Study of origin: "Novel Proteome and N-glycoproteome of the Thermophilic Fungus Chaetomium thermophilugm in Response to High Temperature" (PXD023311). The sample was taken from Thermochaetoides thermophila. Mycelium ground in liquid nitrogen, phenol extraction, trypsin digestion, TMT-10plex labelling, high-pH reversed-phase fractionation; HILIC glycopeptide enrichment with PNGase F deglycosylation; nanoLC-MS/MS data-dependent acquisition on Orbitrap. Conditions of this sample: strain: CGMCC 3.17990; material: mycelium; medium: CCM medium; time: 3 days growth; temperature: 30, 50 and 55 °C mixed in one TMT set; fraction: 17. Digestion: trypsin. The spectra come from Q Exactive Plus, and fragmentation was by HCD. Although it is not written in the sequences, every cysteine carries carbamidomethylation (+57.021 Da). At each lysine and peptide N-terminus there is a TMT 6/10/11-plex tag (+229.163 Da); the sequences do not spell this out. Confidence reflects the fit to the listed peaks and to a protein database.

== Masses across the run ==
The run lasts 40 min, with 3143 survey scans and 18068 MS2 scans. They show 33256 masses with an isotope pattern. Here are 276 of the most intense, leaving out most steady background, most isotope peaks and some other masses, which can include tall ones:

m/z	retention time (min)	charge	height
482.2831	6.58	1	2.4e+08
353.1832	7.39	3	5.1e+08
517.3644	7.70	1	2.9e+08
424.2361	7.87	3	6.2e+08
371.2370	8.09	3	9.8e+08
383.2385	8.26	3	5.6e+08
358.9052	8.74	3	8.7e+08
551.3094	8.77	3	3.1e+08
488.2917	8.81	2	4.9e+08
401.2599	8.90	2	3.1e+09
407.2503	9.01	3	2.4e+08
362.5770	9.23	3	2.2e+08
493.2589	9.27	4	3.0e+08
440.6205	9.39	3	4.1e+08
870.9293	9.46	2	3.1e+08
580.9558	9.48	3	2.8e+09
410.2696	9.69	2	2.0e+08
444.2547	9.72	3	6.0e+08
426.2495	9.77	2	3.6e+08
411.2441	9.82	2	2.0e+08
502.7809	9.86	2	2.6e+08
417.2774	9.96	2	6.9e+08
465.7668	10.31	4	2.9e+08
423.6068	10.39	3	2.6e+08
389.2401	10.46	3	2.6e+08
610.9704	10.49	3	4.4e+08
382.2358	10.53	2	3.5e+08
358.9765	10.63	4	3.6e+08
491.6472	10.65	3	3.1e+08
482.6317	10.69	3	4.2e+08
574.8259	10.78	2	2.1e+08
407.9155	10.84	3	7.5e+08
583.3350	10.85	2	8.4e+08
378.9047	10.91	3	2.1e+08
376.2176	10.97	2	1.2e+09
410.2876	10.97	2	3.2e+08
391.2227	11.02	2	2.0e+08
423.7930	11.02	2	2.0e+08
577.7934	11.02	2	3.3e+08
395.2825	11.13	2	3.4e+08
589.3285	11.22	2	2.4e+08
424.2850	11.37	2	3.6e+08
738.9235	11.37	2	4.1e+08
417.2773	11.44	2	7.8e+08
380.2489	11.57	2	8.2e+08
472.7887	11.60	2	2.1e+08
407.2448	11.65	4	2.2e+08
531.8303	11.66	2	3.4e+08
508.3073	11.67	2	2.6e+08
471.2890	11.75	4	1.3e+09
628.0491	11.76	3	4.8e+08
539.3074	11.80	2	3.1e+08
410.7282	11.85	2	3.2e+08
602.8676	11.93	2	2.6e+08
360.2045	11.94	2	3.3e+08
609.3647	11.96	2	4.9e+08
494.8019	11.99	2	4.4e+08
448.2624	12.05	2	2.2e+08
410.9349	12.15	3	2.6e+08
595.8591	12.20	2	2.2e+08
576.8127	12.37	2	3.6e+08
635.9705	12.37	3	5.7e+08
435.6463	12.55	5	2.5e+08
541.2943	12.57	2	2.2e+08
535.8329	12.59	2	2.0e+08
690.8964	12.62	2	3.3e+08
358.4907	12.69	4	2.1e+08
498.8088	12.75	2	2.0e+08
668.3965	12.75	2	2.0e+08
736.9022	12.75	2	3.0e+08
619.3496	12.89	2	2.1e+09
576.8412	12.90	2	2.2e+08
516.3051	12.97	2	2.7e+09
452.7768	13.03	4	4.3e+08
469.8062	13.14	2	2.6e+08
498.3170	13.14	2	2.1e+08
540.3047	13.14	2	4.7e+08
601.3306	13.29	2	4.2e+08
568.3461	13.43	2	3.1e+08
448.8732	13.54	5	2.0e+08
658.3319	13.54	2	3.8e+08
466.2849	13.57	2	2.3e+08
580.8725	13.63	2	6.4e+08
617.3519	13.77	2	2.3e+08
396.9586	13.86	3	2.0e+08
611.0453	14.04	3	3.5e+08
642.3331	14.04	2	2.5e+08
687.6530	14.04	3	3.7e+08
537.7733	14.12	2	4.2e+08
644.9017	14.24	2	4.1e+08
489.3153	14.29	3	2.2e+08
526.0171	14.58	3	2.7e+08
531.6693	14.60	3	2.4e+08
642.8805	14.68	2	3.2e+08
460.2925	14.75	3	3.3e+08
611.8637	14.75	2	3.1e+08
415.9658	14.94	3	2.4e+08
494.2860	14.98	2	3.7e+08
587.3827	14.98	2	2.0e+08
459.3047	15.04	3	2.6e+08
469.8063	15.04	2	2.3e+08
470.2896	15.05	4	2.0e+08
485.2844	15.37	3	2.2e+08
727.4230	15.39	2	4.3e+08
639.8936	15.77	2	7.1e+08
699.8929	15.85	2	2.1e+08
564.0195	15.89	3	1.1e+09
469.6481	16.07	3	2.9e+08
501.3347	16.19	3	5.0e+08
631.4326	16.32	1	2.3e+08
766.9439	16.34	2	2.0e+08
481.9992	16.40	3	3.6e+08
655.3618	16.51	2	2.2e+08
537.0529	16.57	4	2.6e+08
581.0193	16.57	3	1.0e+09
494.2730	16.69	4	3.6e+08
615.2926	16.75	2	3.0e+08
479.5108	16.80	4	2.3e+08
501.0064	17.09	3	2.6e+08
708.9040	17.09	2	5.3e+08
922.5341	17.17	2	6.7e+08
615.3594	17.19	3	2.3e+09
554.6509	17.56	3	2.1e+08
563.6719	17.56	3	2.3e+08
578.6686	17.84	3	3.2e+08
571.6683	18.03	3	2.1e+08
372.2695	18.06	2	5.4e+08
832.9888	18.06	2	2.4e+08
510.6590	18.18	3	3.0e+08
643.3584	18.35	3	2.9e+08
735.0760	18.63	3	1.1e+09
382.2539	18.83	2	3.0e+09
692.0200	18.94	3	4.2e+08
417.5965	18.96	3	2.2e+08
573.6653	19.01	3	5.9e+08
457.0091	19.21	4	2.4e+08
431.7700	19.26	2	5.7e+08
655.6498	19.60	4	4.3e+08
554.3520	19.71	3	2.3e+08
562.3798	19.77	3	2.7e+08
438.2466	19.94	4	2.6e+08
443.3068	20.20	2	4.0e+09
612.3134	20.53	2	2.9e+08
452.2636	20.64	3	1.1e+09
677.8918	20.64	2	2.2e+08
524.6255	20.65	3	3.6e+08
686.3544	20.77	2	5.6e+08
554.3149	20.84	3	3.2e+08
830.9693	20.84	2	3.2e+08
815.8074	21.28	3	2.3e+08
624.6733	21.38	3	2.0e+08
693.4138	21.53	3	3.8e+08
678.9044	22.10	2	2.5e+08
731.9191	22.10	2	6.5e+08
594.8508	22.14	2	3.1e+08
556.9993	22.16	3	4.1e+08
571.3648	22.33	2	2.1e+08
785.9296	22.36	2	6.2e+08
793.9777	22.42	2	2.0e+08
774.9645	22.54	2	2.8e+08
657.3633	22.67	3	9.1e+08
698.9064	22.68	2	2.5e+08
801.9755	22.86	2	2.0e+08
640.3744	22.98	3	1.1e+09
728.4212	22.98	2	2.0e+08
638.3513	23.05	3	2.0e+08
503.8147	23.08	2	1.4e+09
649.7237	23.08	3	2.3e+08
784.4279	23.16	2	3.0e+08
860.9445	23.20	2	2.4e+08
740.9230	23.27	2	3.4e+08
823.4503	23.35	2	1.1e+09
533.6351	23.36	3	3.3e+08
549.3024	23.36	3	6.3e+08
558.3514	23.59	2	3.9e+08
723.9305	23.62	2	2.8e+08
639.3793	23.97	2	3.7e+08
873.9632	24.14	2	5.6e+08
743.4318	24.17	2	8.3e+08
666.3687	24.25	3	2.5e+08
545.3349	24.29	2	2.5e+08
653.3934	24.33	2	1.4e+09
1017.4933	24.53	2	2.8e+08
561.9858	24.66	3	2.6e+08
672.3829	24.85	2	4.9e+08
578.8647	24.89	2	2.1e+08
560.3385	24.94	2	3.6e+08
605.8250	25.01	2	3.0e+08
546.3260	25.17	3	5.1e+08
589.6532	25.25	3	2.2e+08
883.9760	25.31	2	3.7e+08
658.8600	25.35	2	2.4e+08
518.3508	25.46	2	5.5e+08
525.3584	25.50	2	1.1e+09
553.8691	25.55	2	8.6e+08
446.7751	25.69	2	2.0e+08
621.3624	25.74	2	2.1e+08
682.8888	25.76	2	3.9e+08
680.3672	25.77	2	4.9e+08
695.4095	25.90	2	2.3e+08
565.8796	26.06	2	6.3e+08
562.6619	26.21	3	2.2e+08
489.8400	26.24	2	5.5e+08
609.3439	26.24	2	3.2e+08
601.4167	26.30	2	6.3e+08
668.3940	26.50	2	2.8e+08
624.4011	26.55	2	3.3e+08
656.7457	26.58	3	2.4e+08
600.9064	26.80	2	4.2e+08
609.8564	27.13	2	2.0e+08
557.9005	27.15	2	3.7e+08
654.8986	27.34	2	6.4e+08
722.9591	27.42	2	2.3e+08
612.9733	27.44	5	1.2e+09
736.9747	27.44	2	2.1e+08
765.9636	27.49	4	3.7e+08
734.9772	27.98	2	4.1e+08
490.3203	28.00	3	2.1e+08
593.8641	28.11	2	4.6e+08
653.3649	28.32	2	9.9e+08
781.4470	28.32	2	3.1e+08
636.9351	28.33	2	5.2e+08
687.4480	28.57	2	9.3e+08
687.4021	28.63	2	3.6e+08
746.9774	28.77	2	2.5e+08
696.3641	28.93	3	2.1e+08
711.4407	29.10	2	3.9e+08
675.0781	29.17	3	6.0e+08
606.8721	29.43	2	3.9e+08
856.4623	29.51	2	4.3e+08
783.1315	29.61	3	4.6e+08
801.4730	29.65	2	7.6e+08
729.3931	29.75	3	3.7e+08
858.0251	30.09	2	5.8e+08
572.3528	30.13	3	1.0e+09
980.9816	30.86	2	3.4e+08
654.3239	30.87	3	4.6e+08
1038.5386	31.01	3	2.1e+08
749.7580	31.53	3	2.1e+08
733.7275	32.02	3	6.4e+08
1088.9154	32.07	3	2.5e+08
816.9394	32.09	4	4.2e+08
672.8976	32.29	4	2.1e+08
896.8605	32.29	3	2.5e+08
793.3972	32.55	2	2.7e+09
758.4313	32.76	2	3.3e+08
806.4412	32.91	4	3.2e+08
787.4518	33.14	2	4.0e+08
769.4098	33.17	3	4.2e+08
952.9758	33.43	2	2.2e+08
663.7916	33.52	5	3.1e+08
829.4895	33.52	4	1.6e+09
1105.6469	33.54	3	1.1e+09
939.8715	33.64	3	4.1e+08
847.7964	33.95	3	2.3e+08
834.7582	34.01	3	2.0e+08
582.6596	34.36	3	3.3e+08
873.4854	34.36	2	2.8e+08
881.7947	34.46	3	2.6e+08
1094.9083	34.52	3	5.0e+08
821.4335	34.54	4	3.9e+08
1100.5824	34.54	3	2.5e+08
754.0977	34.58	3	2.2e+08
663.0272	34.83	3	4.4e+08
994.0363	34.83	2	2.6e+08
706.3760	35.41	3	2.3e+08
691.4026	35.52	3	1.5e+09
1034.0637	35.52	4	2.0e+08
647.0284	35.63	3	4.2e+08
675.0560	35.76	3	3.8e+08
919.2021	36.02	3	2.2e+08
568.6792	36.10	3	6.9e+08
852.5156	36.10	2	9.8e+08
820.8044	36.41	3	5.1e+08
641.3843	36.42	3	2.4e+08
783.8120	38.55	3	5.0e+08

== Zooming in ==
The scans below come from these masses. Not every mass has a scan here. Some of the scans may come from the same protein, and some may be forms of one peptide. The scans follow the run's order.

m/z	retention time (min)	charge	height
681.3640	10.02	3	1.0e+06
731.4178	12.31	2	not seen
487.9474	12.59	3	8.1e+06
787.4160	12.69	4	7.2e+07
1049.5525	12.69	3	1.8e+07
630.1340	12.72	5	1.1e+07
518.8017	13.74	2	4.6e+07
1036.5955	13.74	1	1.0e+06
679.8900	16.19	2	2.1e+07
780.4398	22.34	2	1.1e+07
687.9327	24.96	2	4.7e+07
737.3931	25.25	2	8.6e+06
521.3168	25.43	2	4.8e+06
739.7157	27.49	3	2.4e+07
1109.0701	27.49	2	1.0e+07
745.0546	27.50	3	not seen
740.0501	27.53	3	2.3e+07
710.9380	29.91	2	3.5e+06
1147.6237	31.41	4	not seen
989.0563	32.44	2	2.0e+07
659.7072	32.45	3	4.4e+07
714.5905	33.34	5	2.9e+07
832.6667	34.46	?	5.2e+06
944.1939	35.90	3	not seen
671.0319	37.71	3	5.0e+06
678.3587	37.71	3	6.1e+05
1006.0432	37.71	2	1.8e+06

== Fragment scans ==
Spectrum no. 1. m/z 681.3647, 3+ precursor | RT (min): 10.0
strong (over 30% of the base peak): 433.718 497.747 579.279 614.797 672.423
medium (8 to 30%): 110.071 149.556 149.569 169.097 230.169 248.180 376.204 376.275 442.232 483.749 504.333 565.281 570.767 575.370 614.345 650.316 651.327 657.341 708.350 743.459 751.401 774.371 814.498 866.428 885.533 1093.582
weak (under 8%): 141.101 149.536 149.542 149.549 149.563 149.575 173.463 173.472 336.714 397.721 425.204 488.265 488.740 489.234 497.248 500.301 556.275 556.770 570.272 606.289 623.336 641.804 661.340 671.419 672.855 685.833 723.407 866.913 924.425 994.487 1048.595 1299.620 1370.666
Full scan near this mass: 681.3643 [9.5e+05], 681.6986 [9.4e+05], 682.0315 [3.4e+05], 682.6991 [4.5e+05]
Sequence: GNVNHDQYAAAPAQK 99%
Protein: Uncharacterized protein (CTHT_0025970, G0S697, Chaetomium thermophilum)
Fragment assignments: y1 = 376.275, y2 = 504.333, y3 = 575.370, y4 = 672.423, y4^2 = 336.714, y5 = 743.459, y6 = 814.498, y7 = 885.533, y8 = 1048.595, b3 = 500.301, b4 = 614.345, b5 = 751.401, b5^2 = 376.204, b6 = 866.428, b6^2 = 433.718, b7 = 994.487, b7^2 = 497.747, b8^2 = 579.279, b9^2 = 614.797, b10 = 1299.620, b10^2 = 650.316, b11 = 1370.666, b11^2 = 685.833, b6-17^2 = 425.204, b7-18^2 = 488.740, b7-17^2 = 489.234, b8-18^2 = 570.272, b8-17^2 = 570.767, b9-17^2 = 606.289, b10-17^2 = 641.804, a5 = 723.407, int(AP-28) = 141.101, int(AP) = 169.097, imm H = 110.071, intact tag = 230.169

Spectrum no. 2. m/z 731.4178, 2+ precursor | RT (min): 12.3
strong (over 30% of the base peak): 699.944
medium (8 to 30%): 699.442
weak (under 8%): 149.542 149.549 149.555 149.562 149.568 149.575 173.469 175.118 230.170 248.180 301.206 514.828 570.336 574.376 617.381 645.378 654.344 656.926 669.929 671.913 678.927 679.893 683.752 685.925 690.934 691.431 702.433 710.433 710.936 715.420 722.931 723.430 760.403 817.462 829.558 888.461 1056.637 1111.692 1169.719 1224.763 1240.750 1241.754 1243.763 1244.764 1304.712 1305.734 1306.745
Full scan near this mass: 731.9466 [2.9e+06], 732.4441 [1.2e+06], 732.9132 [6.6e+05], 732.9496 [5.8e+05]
Sequence: ASSGIN(deam)GAPTK 55% or another sequence or form 45%
Protein: Fumarate reductase (CTHT_0047930, G0SAV6, Chaetomium thermophilum), if the peptide is right
Fragment assignments: y3 = 574.376, y5 = 702.433, y6 = 817.462, b1 = 301.206, b5 = 645.378, b6 = 760.403, b8 = 888.461, a5 = 617.381, intact tag = 230.170

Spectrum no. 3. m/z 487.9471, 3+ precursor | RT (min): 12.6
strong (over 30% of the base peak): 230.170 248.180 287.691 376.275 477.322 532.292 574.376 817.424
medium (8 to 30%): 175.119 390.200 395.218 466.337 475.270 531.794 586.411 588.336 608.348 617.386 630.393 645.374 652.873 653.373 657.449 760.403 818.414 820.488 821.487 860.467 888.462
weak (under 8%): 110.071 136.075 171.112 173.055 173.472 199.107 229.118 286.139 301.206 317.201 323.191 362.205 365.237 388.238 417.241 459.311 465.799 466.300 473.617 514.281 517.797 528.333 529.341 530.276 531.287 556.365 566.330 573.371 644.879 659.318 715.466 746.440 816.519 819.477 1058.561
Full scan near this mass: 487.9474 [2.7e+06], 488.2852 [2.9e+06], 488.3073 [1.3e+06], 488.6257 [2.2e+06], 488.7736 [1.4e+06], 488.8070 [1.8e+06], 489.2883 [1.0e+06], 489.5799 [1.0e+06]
Sequence: ASSGIN(deam)GAPTK 99%
Protein: Fumarate reductase (CTHT_0047930, G0SAV6, Chaetomium thermophilum)
Fragment assignments: y1 = 376.275, y2 = 477.322, y3 = 574.376, y3^2 = 287.691, b1 = 301.206, b2 = 388.238, b3 = 475.270, b4 = 532.292, b5 = 645.374, b6 = 760.403, b7 = 817.424, b8 = 888.462, y2-18 = 459.311, y3-18 = 556.365, b4-18 = 514.281, a8 = 860.467, int(GI) = 171.112, int(N(deam)G) = 173.055, int(PT) = 199.107, int(IN(deam)) = 229.118, int(GIN(deam)) = 286.139, intact tag = 230.170

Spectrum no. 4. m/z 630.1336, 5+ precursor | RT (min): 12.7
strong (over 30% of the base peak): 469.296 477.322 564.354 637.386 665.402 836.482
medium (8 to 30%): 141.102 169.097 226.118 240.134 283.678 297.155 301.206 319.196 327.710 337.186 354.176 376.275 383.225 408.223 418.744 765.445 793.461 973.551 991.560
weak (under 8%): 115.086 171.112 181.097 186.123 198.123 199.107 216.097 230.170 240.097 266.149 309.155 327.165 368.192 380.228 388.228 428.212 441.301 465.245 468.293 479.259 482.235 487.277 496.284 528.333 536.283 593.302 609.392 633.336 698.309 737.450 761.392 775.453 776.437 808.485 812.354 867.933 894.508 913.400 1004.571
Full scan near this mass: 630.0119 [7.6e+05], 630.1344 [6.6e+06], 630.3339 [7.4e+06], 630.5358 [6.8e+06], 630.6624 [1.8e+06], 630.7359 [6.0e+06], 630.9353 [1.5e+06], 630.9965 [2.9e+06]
Sequence: APAPAQAPAPAAPQQQSENTPTQTSTK 99%
Protein: Uncharacterized protein (CTHT_0025970, G0S697, Chaetomium thermophilum)
Fragment assignments: y1 = 376.275, y2 = 477.322, y3 = 564.354, y4 = 665.402, y5 = 793.461, y6 = 894.508, y7 = 991.560, y7^2 = 496.284, b1 = 301.206, b3 = 469.296, b5 = 637.386, b6 = 765.445, b7 = 836.482, b9 = 1004.571, y5-18 = 775.453, y5-17 = 776.437, y5-18^2 = 388.228, y7-18 = 973.551, y7-18^2 = 487.277, a3 = 441.301, a5 = 609.392, a6 = 737.450, a7 = 808.485, int(PA-28) = 141.102, int(PA) = 169.097, int(TP-28) = 171.112, int(TP-18) = 181.097, int(PQ-28) = 198.123, int(TP) = 199.107, int(QS) = 216.097, int(PQ) = 226.118, int(APA) = 240.134, int(PAP) = 266.149, int(PAQ) = 297.155, int(PTQ-18) = 309.155, int(PTQ) = 327.165, int(PAPA) = 337.186, int(PQQ) = 354.176, int(APAQ) = 368.192, int(PAPAA) = 408.223, int(TPTQ) = 428.212, int(PAPAQ) = 465.245, int(PQQQ) = 482.235, int(PAPAQA) = 536.283, int(PAAPQQ) = 593.302, int(PQQQSE) = 698.309, intact tag = 230.170

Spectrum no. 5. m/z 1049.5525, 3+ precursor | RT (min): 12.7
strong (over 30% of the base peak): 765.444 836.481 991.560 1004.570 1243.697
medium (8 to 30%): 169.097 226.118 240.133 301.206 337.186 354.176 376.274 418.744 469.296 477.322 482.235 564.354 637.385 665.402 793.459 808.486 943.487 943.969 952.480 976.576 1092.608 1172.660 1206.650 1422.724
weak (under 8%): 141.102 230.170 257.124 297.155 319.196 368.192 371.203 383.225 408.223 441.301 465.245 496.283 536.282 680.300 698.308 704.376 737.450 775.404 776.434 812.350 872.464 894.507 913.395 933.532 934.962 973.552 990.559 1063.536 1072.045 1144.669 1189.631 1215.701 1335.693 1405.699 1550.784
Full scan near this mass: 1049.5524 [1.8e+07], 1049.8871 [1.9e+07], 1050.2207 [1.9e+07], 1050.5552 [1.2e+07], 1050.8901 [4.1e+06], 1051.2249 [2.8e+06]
Same neutral mass as scan 4, at another charge and at about the same time. Shared peaks include scan 4's y1, y2, y3, y4, y5, y6, y7 and y7^2.
Sequence: APAPAQAPAPAAPQQQSENTPTQTSTK 99%
Protein: Uncharacterized protein (CTHT_0025970, G0S697, Chaetomium thermophilum)
Fragment assignments: y1 = 376.274, y2 = 477.322, y3 = 564.354, y4 = 665.402, y5 = 793.459, y6 = 894.507, y7 = 991.560, y7^2 = 496.283, y8 = 1092.608, y9 = 1206.650, y10 = 1335.693, y11 = 1422.724, y12 = 1550.784, y15^2 = 952.480, y18^2 = 1072.045, b1 = 301.206, b3 = 469.296, b5 = 637.385, b6 = 765.444, b7 = 836.481, b8 = 933.532, b9 = 1004.570, b11 = 1172.660, b12 = 1243.697, y5-17 = 776.434, y7-18 = 973.552, y9-17 = 1189.631, y11-17 = 1405.699, y15-17^2 = 943.969, y18-17^2 = 1063.536, a3 = 441.301, a6 = 737.450, a7 = 808.486, a9 = 976.576, a11 = 1144.669, a12 = 1215.701, int(PA-28) = 141.102, int(PA) = 169.097, int(PQ) = 226.118, int(APA) = 240.133, int(QQ) = 257.124, int(PAQ) = 297.155, int(PAPA) = 337.186, int(PQQ) = 354.176, int(APAQ) = 368.192, int(PAPAA) = 408.223, int(PAPAQ) = 465.245, int(PQQQ) = 482.235, int(PAPAQA) = 536.282, int(PQQQSE) = 698.308, intact tag = 230.170

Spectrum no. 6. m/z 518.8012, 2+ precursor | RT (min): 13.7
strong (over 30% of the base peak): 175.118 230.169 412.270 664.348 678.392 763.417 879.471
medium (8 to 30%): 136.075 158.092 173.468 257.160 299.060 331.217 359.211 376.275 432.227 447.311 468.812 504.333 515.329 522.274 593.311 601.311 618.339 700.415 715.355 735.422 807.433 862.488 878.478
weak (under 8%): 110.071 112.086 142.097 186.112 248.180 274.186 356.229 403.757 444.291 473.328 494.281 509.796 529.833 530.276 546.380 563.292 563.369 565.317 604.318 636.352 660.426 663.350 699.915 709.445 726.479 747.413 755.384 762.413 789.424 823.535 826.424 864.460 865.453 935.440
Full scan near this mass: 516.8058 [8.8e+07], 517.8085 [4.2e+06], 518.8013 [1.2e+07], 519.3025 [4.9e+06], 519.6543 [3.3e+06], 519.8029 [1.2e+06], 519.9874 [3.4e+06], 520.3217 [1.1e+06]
Sequence: EYAAVVR 99%
Protein: Fumarate reductase (CTHT_0047930, G0SAV6, Chaetomium thermophilum)
Fragment assignments: y1 = 175.118, y2 = 274.186, y4 = 444.291, y5 = 515.329, y6 = 678.392, b1 = 359.211, b2 = 522.274, b3 = 593.311, b4 = 664.348, b5 = 763.417, b6 = 862.488, y1-17 = 158.092, y2-17 = 257.160, y3-17 = 356.229, a1 = 331.217, a2 = 494.281, a3 = 565.317, a4 = 636.352, a5 = 735.422, prec-18^2 = 509.796, imm R-17 = 112.086, imm Y = 136.075, intact tag = 230.169

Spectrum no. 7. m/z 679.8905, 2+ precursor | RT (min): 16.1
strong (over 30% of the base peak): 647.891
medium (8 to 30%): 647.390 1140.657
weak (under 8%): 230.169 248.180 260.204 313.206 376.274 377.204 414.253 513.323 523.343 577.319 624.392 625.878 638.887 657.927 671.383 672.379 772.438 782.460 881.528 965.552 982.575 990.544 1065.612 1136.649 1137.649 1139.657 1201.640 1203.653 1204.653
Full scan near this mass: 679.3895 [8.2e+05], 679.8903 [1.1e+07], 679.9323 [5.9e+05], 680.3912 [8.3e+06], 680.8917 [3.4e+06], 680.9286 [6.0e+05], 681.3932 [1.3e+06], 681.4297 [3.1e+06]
Sequence: M(ox)TVGTTFK 90%
Protein: Putative mitochondrial carrier protein (CTHT_0008520, G0S028, Chaetomium thermophilum)
Fragment assignments: y1 = 376.274, y2 = 523.343, y3 = 624.392, y5 = 782.460, y6 = 881.528, y7 = 982.575, b1 = 377.204, b3 = 577.319, y7-17 = 965.552, b2-64 = 414.253, b3-64 = 513.323, b6-64 = 772.438, prec-64^2 = 647.891, prec-17^2 = 671.383, intact tag = 230.169

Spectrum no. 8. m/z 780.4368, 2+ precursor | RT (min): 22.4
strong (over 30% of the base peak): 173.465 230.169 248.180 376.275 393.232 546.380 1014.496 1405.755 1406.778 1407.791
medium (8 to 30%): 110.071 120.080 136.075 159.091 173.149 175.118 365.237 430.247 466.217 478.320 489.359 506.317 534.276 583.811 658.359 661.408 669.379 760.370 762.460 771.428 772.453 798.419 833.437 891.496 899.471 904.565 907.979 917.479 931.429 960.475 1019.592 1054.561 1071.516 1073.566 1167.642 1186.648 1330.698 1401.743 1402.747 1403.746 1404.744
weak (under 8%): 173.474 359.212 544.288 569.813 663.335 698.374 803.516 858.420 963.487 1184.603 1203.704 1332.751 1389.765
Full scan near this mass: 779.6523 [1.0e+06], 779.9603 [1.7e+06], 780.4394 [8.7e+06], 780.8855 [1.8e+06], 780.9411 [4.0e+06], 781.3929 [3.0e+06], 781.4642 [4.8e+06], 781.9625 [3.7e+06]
Sequence: YIYETN(deam)GIK 99%
Protein: Putative mitochondrial carrier protein (CTHT_0008520, G0S028, Chaetomium thermophilum)
Fragment assignments: y1 = 376.275, y2 = 489.359, y3 = 546.380, y4 = 661.408, y5 = 762.460, y6 = 891.496, y7 = 1054.561, y8 = 1167.642, b1 = 393.232, b2 = 506.317, b3 = 669.379, b4 = 798.419, b5 = 899.471, b6 = 1014.496, b7 = 1071.516, b8 = 1184.603, a1 = 365.237, a2 = 478.320, prec-18^2 = 771.428, imm Y = 136.075, intact tag = 230.169

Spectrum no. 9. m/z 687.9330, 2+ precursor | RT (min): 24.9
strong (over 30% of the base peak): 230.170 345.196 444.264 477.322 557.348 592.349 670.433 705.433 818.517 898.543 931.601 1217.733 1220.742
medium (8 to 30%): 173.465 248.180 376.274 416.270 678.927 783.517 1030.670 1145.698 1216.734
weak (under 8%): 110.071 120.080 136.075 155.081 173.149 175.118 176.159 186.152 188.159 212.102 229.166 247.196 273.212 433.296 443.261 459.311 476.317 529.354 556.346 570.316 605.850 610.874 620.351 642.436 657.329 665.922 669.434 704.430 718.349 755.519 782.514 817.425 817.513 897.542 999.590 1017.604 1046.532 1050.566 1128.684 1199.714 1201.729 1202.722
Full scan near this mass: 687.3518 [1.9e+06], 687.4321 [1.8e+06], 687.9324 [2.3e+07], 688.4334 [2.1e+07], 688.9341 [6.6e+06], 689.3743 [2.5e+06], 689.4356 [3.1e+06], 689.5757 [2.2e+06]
Sequence: DVLIIDTK 99%
Protein: Arsenite methyltransferase (CTHT_0041800, G0SAC6, Chaetomium thermophilum)
Fragment assignments: y1 = 376.274, y2 = 477.322, y3 = 592.349, y4 = 705.433, y5 = 818.517, y6 = 931.601, y7 = 1030.670, b1 = 345.196, b2 = 444.264, b3 = 557.348, b4 = 670.433, b5 = 783.517, b6 = 898.543, b7 = 999.590, y2-18 = 459.311, a2 = 416.270, a3 = 529.354, a4 = 642.436, a5 = 755.519, prec-18^2 = 678.927, intact tag = 230.170

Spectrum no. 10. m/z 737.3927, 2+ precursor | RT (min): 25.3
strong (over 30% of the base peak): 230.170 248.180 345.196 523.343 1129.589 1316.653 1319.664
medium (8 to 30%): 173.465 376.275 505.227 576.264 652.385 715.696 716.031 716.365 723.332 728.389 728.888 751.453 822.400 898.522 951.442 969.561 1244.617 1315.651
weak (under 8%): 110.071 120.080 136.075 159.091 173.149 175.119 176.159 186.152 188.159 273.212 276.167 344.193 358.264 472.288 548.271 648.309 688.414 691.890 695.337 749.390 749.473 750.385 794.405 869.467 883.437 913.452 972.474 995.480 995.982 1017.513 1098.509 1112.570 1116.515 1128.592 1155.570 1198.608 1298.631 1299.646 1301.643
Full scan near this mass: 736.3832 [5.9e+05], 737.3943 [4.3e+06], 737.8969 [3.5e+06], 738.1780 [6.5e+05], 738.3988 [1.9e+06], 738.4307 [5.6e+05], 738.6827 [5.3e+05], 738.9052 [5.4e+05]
Sequence: N(deam)CAFVEFK 99%
Protein: Uncharacterized protein (CTHT_0025970, G0S697, Chaetomium thermophilum)
Fragment assignments: y1 = 376.275, y2 = 523.343, y3 = 652.385, y4 = 751.453, y5 = 898.522, y6 = 969.561, y7 = 1129.589, b1 = 345.196, b2 = 505.227, b3 = 576.264, b4 = 723.332, b5 = 822.400, b6 = 951.442, b7 = 1098.509, y1-18 = 358.264, y7-17 = 1112.570, a3 = 548.271, a4 = 695.337, a5 = 794.405, prec-18^2 = 728.389, imm F = 120.080, intact tag = 230.170, prec-18^2 13C = 728.888

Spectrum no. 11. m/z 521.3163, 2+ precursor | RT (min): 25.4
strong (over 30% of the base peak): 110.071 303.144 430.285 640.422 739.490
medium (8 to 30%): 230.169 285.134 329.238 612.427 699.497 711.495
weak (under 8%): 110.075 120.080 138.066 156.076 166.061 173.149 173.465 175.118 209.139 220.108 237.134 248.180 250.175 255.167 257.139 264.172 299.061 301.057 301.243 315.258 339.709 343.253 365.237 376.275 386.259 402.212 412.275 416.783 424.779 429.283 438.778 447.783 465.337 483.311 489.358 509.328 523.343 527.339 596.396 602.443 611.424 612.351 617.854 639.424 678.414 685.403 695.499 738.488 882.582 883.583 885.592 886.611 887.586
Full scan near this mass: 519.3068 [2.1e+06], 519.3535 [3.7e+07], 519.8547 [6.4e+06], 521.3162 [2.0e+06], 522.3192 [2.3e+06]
Sequence: VTPIVHF 98%
Protein: Fumarate reductase (CTHT_0047930, G0SAV6, Chaetomium thermophilum)
Fragment assignments: y2 = 303.144, y3 = 402.212, y5 = 612.351, b1 = 329.238, b2 = 430.285, b3 = 527.339, b4 = 640.422, b5 = 739.490, b6^2 = 438.778, y2-18 = 285.134, b2-18 = 412.275, b3-18 = 509.328, a1 = 301.243, a4 = 612.427, a5 = 711.495, int(VH-28) = 209.139, int(VH) = 237.134, imm H = 110.071, imm F = 120.080, intact tag = 230.169

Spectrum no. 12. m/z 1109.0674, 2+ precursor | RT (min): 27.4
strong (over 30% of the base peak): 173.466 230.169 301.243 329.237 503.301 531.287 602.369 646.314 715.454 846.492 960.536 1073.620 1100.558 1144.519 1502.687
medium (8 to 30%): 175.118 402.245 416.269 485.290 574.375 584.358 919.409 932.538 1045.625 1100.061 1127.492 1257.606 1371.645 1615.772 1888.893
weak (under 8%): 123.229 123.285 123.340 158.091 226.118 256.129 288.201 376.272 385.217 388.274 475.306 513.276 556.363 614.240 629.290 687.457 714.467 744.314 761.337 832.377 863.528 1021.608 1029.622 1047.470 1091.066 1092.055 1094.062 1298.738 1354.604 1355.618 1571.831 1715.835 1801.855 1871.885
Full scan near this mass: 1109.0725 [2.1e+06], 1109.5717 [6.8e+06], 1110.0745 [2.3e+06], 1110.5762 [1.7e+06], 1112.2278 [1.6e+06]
Sequence: VSSVIMNLPQSADDEGGLR 99%
Protein: Fumarate reductase (CTHT_0047930, G0SAV6, Chaetomium thermophilum)
Fragment assignments: y1 = 175.118, y2 = 288.201, y4 = 402.245, y5 = 531.287, y6 = 646.314, y7 = 761.337, y8 = 832.377, y9 = 919.409, y10 = 1047.470, y11 = 1144.519, y12 = 1257.606, y13 = 1371.645, y14 = 1502.687, y15 = 1615.772, y17 = 1801.855, y18 = 1888.893, b1 = 329.237, b2 = 416.269, b3 = 503.301, b4 = 602.369, b5 = 715.454, b6 = 846.492, b7 = 960.536, b8 = 1073.620, b10 = 1298.738, b13 = 1571.831, y1-17 = 158.091, y4-17 = 385.217, y5-18 = 513.276, y6-17 = 629.290, y7-17 = 744.314, y11-17 = 1127.492, y18-17 = 1871.885, b3-18 = 485.290, b4-18 = 584.358, a1 = 301.243, a2 = 388.274, a3 = 475.306, a4 = 574.375, a5 = 687.457, a7 = 932.538, a8 = 1045.625, prec-18^2 = 1100.061, prec-17^2 = 1100.558, int(PQ) = 226.118, int(PQSADD) = 614.240, intact tag = 230.169

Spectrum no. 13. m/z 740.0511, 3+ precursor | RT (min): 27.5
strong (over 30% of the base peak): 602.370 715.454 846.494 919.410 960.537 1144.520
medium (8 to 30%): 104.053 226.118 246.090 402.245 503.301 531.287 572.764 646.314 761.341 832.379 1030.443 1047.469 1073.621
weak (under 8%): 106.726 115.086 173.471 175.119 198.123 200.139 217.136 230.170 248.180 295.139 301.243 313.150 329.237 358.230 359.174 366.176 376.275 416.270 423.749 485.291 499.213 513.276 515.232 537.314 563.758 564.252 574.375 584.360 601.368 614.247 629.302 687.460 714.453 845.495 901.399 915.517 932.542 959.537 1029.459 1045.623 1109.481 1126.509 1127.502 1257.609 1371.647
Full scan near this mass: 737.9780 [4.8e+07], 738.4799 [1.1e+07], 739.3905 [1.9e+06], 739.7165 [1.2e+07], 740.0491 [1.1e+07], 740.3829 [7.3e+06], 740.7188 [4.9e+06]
Sequence: VSSVIMNLPQSADDEGGLR isolated at M+1 99%
Protein: Fumarate reductase (CTHT_0047930, G0SAV6, Chaetomium thermophilum)
Fragment assignments: y1 = 175.119, y4 = 402.245, y5 = 531.287, y6 = 646.314, y7 = 761.341, y8 = 832.379, y9 = 919.410, y10 = 1047.469, y11 = 1144.520, y11^2 = 572.764, y12 = 1257.609, y12^2 = 629.302, y13 = 1371.647, b1 = 329.237, b2 = 416.270, b3 = 503.301, b4 = 602.370, b5 = 715.454, b6 = 846.494, b7 = 960.537, b8 = 1073.621, y5-18 = 513.276, y9-18 = 901.399, y10-18 = 1029.459, y10-17 = 1030.443, y10-18^2 = 515.232, y11-18 = 1126.509, y11-17 = 1127.502, y11-18^2 = 563.758, y11-17^2 = 564.252, b3-18 = 485.291, b4-18 = 584.360, a1 = 301.243, a4 = 574.375, a5 = 687.460, a7 = 932.542, a8 = 1045.623, int(PQ-28) = 198.123, int(PQ) = 226.118, int(MN) = 246.090, int(PQS-18) = 295.139, int(PQS) = 313.150, int(IMN) = 359.174, int(PQSAD) = 499.213, imm M = 104.053, intact tag = 230.170

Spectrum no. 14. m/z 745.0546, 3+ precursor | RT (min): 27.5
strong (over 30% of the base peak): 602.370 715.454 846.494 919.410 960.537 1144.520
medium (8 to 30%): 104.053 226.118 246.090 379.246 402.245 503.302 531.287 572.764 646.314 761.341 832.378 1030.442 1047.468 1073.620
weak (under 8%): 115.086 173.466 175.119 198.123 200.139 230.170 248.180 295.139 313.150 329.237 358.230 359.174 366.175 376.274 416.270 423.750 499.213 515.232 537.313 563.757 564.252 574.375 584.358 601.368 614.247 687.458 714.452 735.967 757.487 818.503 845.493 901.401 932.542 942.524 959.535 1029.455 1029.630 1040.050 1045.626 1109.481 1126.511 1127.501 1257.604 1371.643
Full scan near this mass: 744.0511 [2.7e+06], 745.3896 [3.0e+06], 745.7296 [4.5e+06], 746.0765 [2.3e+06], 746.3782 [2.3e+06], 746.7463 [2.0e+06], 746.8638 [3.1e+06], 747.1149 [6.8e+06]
Relative to scan 12, this peptide measures about 16.02 Da heavier. Shared peaks include that scan's y6, y7, y8, y9, y10, y11, y12 and y13.
Sequence: VSSVIM(ox)NLPQSADDEGGLR 90%
Protein: Fumarate reductase (CTHT_0047930, G0SAV6, Chaetomium thermophilum)
Fragment assignments: y1 = 175.119, y4 = 402.245, y5 = 531.287, y6 = 646.314, y7 = 761.341, y8 = 832.378, y9 = 919.410, y10 = 1047.468, y11 = 1144.520, y11^2 = 572.764, y12 = 1257.604, y13 = 1371.643, b1 = 329.237, b2 = 416.270, b3 = 503.302, b4 = 602.370, b5 = 715.454, y9-18 = 901.401, y10-18 = 1029.455, y10-17 = 1030.442, y10-18^2 = 515.232, y11-18 = 1126.511, y11-17 = 1127.501, y11-18^2 = 563.757, y11-17^2 = 564.252, b4-18 = 584.358, a4 = 574.375, a5 = 687.458, int(PQ-28) = 198.123, int(PQ) = 226.118, int(PQS-18) = 295.139, int(PQS) = 313.150, int(PQSAD) = 499.213, imm M = 104.053, intact tag = 230.170

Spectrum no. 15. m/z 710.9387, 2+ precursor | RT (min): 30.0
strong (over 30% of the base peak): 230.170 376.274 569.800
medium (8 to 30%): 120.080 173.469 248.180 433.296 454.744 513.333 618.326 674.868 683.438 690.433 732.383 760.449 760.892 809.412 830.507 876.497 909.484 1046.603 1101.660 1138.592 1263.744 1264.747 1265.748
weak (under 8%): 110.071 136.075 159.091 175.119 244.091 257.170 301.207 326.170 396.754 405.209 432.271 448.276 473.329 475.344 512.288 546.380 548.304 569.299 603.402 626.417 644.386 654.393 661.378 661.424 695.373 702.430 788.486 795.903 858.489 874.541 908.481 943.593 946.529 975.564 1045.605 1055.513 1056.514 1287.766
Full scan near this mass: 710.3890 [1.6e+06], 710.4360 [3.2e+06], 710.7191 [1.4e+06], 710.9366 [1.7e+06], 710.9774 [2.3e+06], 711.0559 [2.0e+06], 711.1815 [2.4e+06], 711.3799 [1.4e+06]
Sequence: AFVNVWVK 99%
Protein: Acyltransferase-like protein (CTHT_0068410, G0SH23, Chaetomium thermophilum)
Fragment assignments: y1 = 376.274, y2 = 475.344, y3 = 661.424, y5 = 874.541, b1 = 301.207, b2 = 448.276, b4 = 661.378, b5 = 760.449, b6 = 946.529, b7 = 1045.605, y3-17 = 644.386, prec-17^2 = 702.430, imm F = 120.080, imm W = 159.091, intact tag = 230.170

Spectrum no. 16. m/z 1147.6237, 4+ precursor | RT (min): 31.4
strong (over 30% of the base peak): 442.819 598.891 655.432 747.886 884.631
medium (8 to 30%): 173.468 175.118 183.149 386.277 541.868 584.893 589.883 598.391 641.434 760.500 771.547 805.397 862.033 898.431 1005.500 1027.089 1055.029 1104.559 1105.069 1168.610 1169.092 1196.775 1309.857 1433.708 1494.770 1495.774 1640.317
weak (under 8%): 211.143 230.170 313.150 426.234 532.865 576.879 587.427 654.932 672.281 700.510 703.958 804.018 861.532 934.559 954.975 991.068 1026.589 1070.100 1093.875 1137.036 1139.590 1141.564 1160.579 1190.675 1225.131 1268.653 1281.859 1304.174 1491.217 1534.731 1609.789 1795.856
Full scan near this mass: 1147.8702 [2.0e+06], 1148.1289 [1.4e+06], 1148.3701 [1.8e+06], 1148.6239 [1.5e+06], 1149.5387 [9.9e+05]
Sequence: none found

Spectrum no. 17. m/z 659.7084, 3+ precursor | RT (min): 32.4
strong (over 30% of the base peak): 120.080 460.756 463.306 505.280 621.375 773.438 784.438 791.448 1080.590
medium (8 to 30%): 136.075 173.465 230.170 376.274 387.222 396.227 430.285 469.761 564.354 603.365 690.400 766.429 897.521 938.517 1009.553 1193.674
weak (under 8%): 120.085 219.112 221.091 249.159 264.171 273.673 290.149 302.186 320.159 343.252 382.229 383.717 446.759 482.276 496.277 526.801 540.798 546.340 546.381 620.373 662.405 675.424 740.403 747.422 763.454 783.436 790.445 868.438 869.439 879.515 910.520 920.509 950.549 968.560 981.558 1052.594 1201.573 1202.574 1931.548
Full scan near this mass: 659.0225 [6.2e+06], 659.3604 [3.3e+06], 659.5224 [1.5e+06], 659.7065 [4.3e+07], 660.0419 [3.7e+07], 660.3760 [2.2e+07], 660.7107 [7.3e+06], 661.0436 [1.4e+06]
Sequence: LSPYTFAALYGTSK 99%
Protein: Translocase of outer membrane 40 kDa subunit (CTHT_0028620, G0S7S2, Chaetomium thermophilum)
Fragment assignments: y1 = 376.274, y2 = 463.306, y3 = 564.354, y4 = 621.375, y5 = 784.438, y6 = 897.521, y7 = 968.560, b1 = 343.252, b2 = 430.285, b4 = 690.400, b5 = 791.448, b6 = 938.517, b7 = 1009.553, b8 = 1080.590, b9 = 1193.674, y3-18 = 546.340, y3-18^2 = 273.673, y4-18 = 603.365, y4-18^2 = 302.186, y5-18 = 766.429, y5-18^2 = 383.717, y6-18 = 879.515, y7-18 = 950.549, b5-18 = 773.438, b6-18 = 920.509, a4 = 662.405, a5 = 763.454, a6 = 910.520, a7 = 981.558, a8 = 1052.594, int(FA) = 219.112, int(YG) = 221.091, int(FAA) = 290.149, int(TFA) = 320.159, imm F = 120.080, imm Y = 136.075, intact tag = 230.170
Probable second peptide in the scan: GFAYAEFADVEGLK [z=3] - y3 = 546.381, y4 = 675.424, b6 = 868.438, b9 = 1201.573

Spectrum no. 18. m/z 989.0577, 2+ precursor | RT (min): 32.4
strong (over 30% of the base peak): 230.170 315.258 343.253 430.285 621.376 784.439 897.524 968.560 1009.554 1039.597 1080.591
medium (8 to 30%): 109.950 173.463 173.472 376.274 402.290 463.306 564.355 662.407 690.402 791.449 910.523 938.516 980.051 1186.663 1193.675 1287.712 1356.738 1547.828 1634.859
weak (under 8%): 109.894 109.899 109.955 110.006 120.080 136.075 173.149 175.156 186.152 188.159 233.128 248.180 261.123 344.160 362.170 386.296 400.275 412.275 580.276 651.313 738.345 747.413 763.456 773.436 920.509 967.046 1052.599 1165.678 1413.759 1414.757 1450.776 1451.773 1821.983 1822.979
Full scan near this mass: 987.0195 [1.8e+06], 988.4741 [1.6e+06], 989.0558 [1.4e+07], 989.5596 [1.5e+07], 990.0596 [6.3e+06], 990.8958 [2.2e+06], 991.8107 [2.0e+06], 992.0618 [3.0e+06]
Same neutral mass as scan 17, at another charge and at about the same time. Recurring here: that scan's b9, y1, y2, y3, y4, y5, y6 and y7.
Sequence: LSPYTFAALYGTSK 99%
Protein: Translocase of outer membrane 40 kDa subunit (CTHT_0028620, G0S7S2, Chaetomium thermophilum)
Fragment assignments: y1 = 376.274, y2 = 463.306, y3 = 564.355, y4 = 621.376, y5 = 784.439, y6 = 897.524, y7 = 968.560, y8 = 1039.597, y9 = 1186.663, y10 = 1287.712, y11 = 1450.776, y12 = 1547.828, y13 = 1634.859, b1 = 343.253, b2 = 430.285, b4 = 690.402, b5 = 791.449, b6 = 938.516, b7 = 1009.554, b8 = 1080.591, b9 = 1193.675, b10 = 1356.738, b11 = 1413.759, b2-18 = 412.275, b5-18 = 773.436, b6-18 = 920.509, a1 = 315.258, a2 = 402.290, a4 = 662.407, a5 = 763.456, a6 = 910.523, a8 = 1052.599, a9 = 1165.678, prec-18^2 = 980.051, int(PY-28) = 233.128, int(PY) = 261.123, int(PYT-18) = 344.160, int(PYT) = 362.170, int(PYTFA) = 580.276, int(PYTFAA) = 651.313, imm F = 120.080, imm Y = 136.075, intact tag = 230.170, b11 13C = 1414.757, y11 13C = 1451.773

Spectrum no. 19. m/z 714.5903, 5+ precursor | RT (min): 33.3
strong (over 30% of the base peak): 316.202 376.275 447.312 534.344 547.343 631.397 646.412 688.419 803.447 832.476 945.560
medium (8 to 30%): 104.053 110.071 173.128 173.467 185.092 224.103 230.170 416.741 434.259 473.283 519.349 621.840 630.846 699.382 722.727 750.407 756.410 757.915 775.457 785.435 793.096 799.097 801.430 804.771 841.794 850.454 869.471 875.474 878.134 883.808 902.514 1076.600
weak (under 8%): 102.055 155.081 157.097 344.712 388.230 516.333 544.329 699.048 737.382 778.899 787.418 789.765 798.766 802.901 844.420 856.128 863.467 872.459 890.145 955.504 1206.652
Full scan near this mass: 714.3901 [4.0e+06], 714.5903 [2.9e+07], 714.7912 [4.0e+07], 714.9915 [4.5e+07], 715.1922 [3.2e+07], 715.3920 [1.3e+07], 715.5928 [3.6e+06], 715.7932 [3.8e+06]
Sequence: not identified

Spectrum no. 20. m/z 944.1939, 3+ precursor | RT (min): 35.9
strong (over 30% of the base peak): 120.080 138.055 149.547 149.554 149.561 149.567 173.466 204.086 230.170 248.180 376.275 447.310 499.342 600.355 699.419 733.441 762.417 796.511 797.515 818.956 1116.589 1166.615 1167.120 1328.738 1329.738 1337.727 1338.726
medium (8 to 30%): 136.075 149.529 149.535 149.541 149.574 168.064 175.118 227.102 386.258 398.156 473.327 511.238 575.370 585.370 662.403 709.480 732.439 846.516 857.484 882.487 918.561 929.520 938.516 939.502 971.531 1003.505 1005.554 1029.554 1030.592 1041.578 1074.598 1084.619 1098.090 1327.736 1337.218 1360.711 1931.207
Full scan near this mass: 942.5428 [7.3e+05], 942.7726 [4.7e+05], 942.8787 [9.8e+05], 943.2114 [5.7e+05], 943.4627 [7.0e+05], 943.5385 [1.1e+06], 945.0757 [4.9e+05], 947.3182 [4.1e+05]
Sequence: GVLPLSPCLLTTPAENAIFPISLR, carrying a sodium ion in place of a proton (+21.982 Da) at an undetermined site 40% or another sequence or form 60%
Protein: Acyltransferase-like protein (CTHT_0068410, G0SH23, Chaetomium thermophilum), if the peptide is right
Fragment assignments: y1 = 175.118, y5 = 585.370, y6 = 732.439, y9 = 1030.592, y21^2 = 1166.615, b2 = 386.258, b3 = 499.342, b5 = 709.480, b6 = 796.511, prec-17^3 = 938.516, imm F = 120.080, intact tag = 230.170, y21^2 13C = 1167.120

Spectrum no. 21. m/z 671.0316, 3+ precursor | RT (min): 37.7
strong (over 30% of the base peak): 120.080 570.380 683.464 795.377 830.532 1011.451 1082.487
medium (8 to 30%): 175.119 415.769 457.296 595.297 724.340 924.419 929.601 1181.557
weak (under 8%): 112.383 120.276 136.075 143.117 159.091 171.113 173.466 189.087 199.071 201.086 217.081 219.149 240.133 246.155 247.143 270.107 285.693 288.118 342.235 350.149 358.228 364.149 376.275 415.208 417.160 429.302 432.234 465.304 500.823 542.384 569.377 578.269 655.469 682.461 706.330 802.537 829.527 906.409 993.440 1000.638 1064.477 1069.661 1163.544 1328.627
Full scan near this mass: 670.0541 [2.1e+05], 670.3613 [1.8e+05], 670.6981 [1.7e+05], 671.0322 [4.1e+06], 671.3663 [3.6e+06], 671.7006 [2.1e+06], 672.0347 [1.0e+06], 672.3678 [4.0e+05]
Sequence: GAVLLFVASEAEYWAR 99%
Protein: Putative mitochondrial carrier protein (CTHT_0008520, G0S028, Chaetomium thermophilum)
Fragment assignments: y1 = 175.119, y2 = 246.155, y3 = 432.234, y4 = 595.297, y5 = 724.340, y6 = 795.377, y7 = 924.419, y8 = 1011.451, y9 = 1082.487, y10 = 1181.557, y11 = 1328.627, b2 = 358.228, b3 = 457.296, b4 = 570.380, b5 = 683.464, b6 = 830.532, b7 = 929.601, b8 = 1000.638, y3-17 = 415.208, y4-17 = 578.269, y5-18 = 706.330, y7-18 = 906.409, y8-18 = 993.440, y9-18 = 1064.477, y10-18 = 1163.544, b9-18 = 1069.661, a3 = 429.302, a4 = 542.384, a5 = 655.469, a6 = 802.537, int(AV-28) = 143.117, int(AV) = 171.113, int(SE-28) = 189.087, int(SE-18) = 199.071, int(EA) = 201.086, int(SE) = 217.081, int(FV-28) = 219.149, int(FV) = 247.143, int(ASE-18) = 270.107, int(ASE) = 288.118, int(YW) = 350.149, int(AEY) = 364.149, int(SEAE) = 417.160, imm F = 120.080, imm Y = 136.075, imm W = 159.091

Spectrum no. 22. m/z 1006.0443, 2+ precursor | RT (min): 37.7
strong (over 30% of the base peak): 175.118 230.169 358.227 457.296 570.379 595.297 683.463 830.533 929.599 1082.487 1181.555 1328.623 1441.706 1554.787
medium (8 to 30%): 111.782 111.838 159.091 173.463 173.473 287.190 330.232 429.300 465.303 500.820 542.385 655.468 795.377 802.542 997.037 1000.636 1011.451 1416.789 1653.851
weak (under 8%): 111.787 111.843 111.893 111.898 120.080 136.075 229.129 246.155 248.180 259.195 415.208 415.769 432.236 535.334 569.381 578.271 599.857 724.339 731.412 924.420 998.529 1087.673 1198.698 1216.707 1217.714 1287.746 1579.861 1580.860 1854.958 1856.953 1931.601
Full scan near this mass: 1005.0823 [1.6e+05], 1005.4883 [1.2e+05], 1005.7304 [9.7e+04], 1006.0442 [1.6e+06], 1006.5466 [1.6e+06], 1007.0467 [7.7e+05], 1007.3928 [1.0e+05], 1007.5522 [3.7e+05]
Same neutral mass as scan 21, in a different charge state and at about the same time. Recurring here: scan 21's y4, y5, y6, y7, y8, y9, y10 and y11.
Sequence: GAVLLFVASEAEYWAR 99%
Protein: Putative mitochondrial carrier protein (CTHT_0008520, G0S028, Chaetomium thermophilum)
Fragment assignments: y1 = 175.118, y2 = 246.155, y3 = 432.236, y4 = 595.297, y5 = 724.339, y6 = 795.377, y7 = 924.420, y8 = 1011.451, y9 = 1082.487, y10 = 1181.555, y11 = 1328.623, y12 = 1441.706, y13 = 1554.787, y14 = 1653.851, b1 = 287.190, b2 = 358.227, b3 = 457.296, b4 = 570.379, b5 = 683.463, b6 = 830.533, b7 = 929.599, b8 = 1000.636, b9 = 1087.673, b10 = 1216.707, b11 = 1287.746, b12 = 1416.789, b13 = 1579.861, y2-17 = 229.129, y3-17 = 415.208, y4-17 = 578.271, b10-18 = 1198.698, a1 = 259.195, a2 = 330.232, a3 = 429.300, a4 = 542.385, a5 = 655.468, a6 = 802.542, prec-18^2 = 997.037, imm F = 120.080, imm Y = 136.075, imm W = 159.091, intact tag = 230.169, b10 13C = 1217.714, b13 13C = 1580.860

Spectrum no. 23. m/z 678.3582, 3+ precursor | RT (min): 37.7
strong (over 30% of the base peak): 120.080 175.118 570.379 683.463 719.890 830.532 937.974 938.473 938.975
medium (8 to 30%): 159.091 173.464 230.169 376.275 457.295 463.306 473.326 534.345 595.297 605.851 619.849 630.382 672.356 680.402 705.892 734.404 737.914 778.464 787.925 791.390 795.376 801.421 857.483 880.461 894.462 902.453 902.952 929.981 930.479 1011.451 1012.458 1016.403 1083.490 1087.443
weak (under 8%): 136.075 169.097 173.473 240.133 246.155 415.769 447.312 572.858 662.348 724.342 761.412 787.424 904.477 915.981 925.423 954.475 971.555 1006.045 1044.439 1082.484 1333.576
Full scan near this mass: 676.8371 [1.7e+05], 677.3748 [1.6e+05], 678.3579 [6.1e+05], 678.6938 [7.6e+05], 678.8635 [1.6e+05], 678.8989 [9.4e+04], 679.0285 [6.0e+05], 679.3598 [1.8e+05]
Sequence: unassigned

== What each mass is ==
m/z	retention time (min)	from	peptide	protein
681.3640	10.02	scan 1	GNVNHDQYAAAPAQK	Uncharacterized protein (G0S697)
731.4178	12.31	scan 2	ASSGIN(deam)GAPTK (uncertain)	Fumarate reductase (G0SAV6), if the peptide is right
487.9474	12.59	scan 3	ASSGIN(deam)GAPTK	Fumarate reductase (G0SAV6)
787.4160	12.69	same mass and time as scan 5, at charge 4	APAPAQAPAPAAPQQQSENTPTQTSTK	Uncharacterized protein (G0S697)
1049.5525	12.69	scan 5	APAPAQAPAPAAPQQQSENTPTQTSTK	Uncharacterized protein (G0S697)
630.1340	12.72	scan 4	APAPAQAPAPAAPQQQSENTPTQTSTK	Uncharacterized protein (G0S697)
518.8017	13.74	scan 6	EYAAVVR	Fumarate reductase (G0SAV6)
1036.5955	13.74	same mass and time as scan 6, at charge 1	EYAAVVR	Fumarate reductase (G0SAV6)
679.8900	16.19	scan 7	M(ox)TVGTTFK	Putative mitochondrial carrier protein (G0S028)
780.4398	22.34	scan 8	YIYETN(deam)GIK	Putative mitochondrial carrier protein (G0S028)
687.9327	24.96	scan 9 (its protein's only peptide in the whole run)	DVLIIDTK	Arsenite methyltransferase (G0SAC6) (rests on one peptide)
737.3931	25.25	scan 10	N(deam)CAFVEFK	Uncharacterized protein (G0S697)
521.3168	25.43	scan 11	VTPIVHF	Fumarate reductase (G0SAV6)
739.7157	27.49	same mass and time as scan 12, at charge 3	VSSVIMNLPQSADDEGGLR	Fumarate reductase (G0SAV6)
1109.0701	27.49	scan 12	VSSVIMNLPQSADDEGGLR	Fumarate reductase (G0SAV6)
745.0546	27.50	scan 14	VSSVIM(ox)NLPQSADDEGGLR	Fumarate reductase (G0SAV6)
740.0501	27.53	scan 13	VSSVIMNLPQSADDEGGLR isolated at M+1	Fumarate reductase (G0SAV6)
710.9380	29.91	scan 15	AFVNVWVK	Acyltransferase-like protein (G0SH23)
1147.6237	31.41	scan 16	unknown	-
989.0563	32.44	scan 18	LSPYTFAALYGTSK	Translocase of outer membrane 40 kDa subunit (G0S7S2)
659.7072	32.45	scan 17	LSPYTFAALYGTSK	Translocase of outer membrane 40 kDa subunit (G0S7S2)
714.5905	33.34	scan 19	unknown	-
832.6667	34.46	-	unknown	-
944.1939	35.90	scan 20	GVLPLSPCLLTTPAENAIFPISLR + a sodium ion in place of a proton (+21.982 Da) (site open) (only a guess)	Acyltransferase-like protein (G0SH23), if the peptide is right
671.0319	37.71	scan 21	GAVLLFVASEAEYWAR	Putative mitochondrial carrier protein (G0S028)
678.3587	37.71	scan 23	unknown	-
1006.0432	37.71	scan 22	GAVLLFVASEAEYWAR	Putative mitochondrial carrier protein (G0S028)

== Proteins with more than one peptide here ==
- Scans 1, 4, 5 and 10: 3 peptides of Uncharacterized protein (CTHT_0025970, G0S697, Chaetomium thermophilum). These scans cover residues 5-19, 344-370 and 436-443 of its 530 residues.
- Scans 3, 6, 11, 12, 13 and 14: 4 peptides of Fumarate reductase (CTHT_0047930, G0SAV6, Chaetomium thermophilum). These scans cover residues 90-100, 358-376, 423-429 and 463-469 of its 541 residues. Scan 2 may belong here too.
- Scans 7, 8, 21 and 22: 3 peptides of Putative mitochondrial carrier protein (CTHT_0008520, G0S028, Chaetomium thermophilum). These scans cover residues 90-105 and 256-272 of its 315 residues.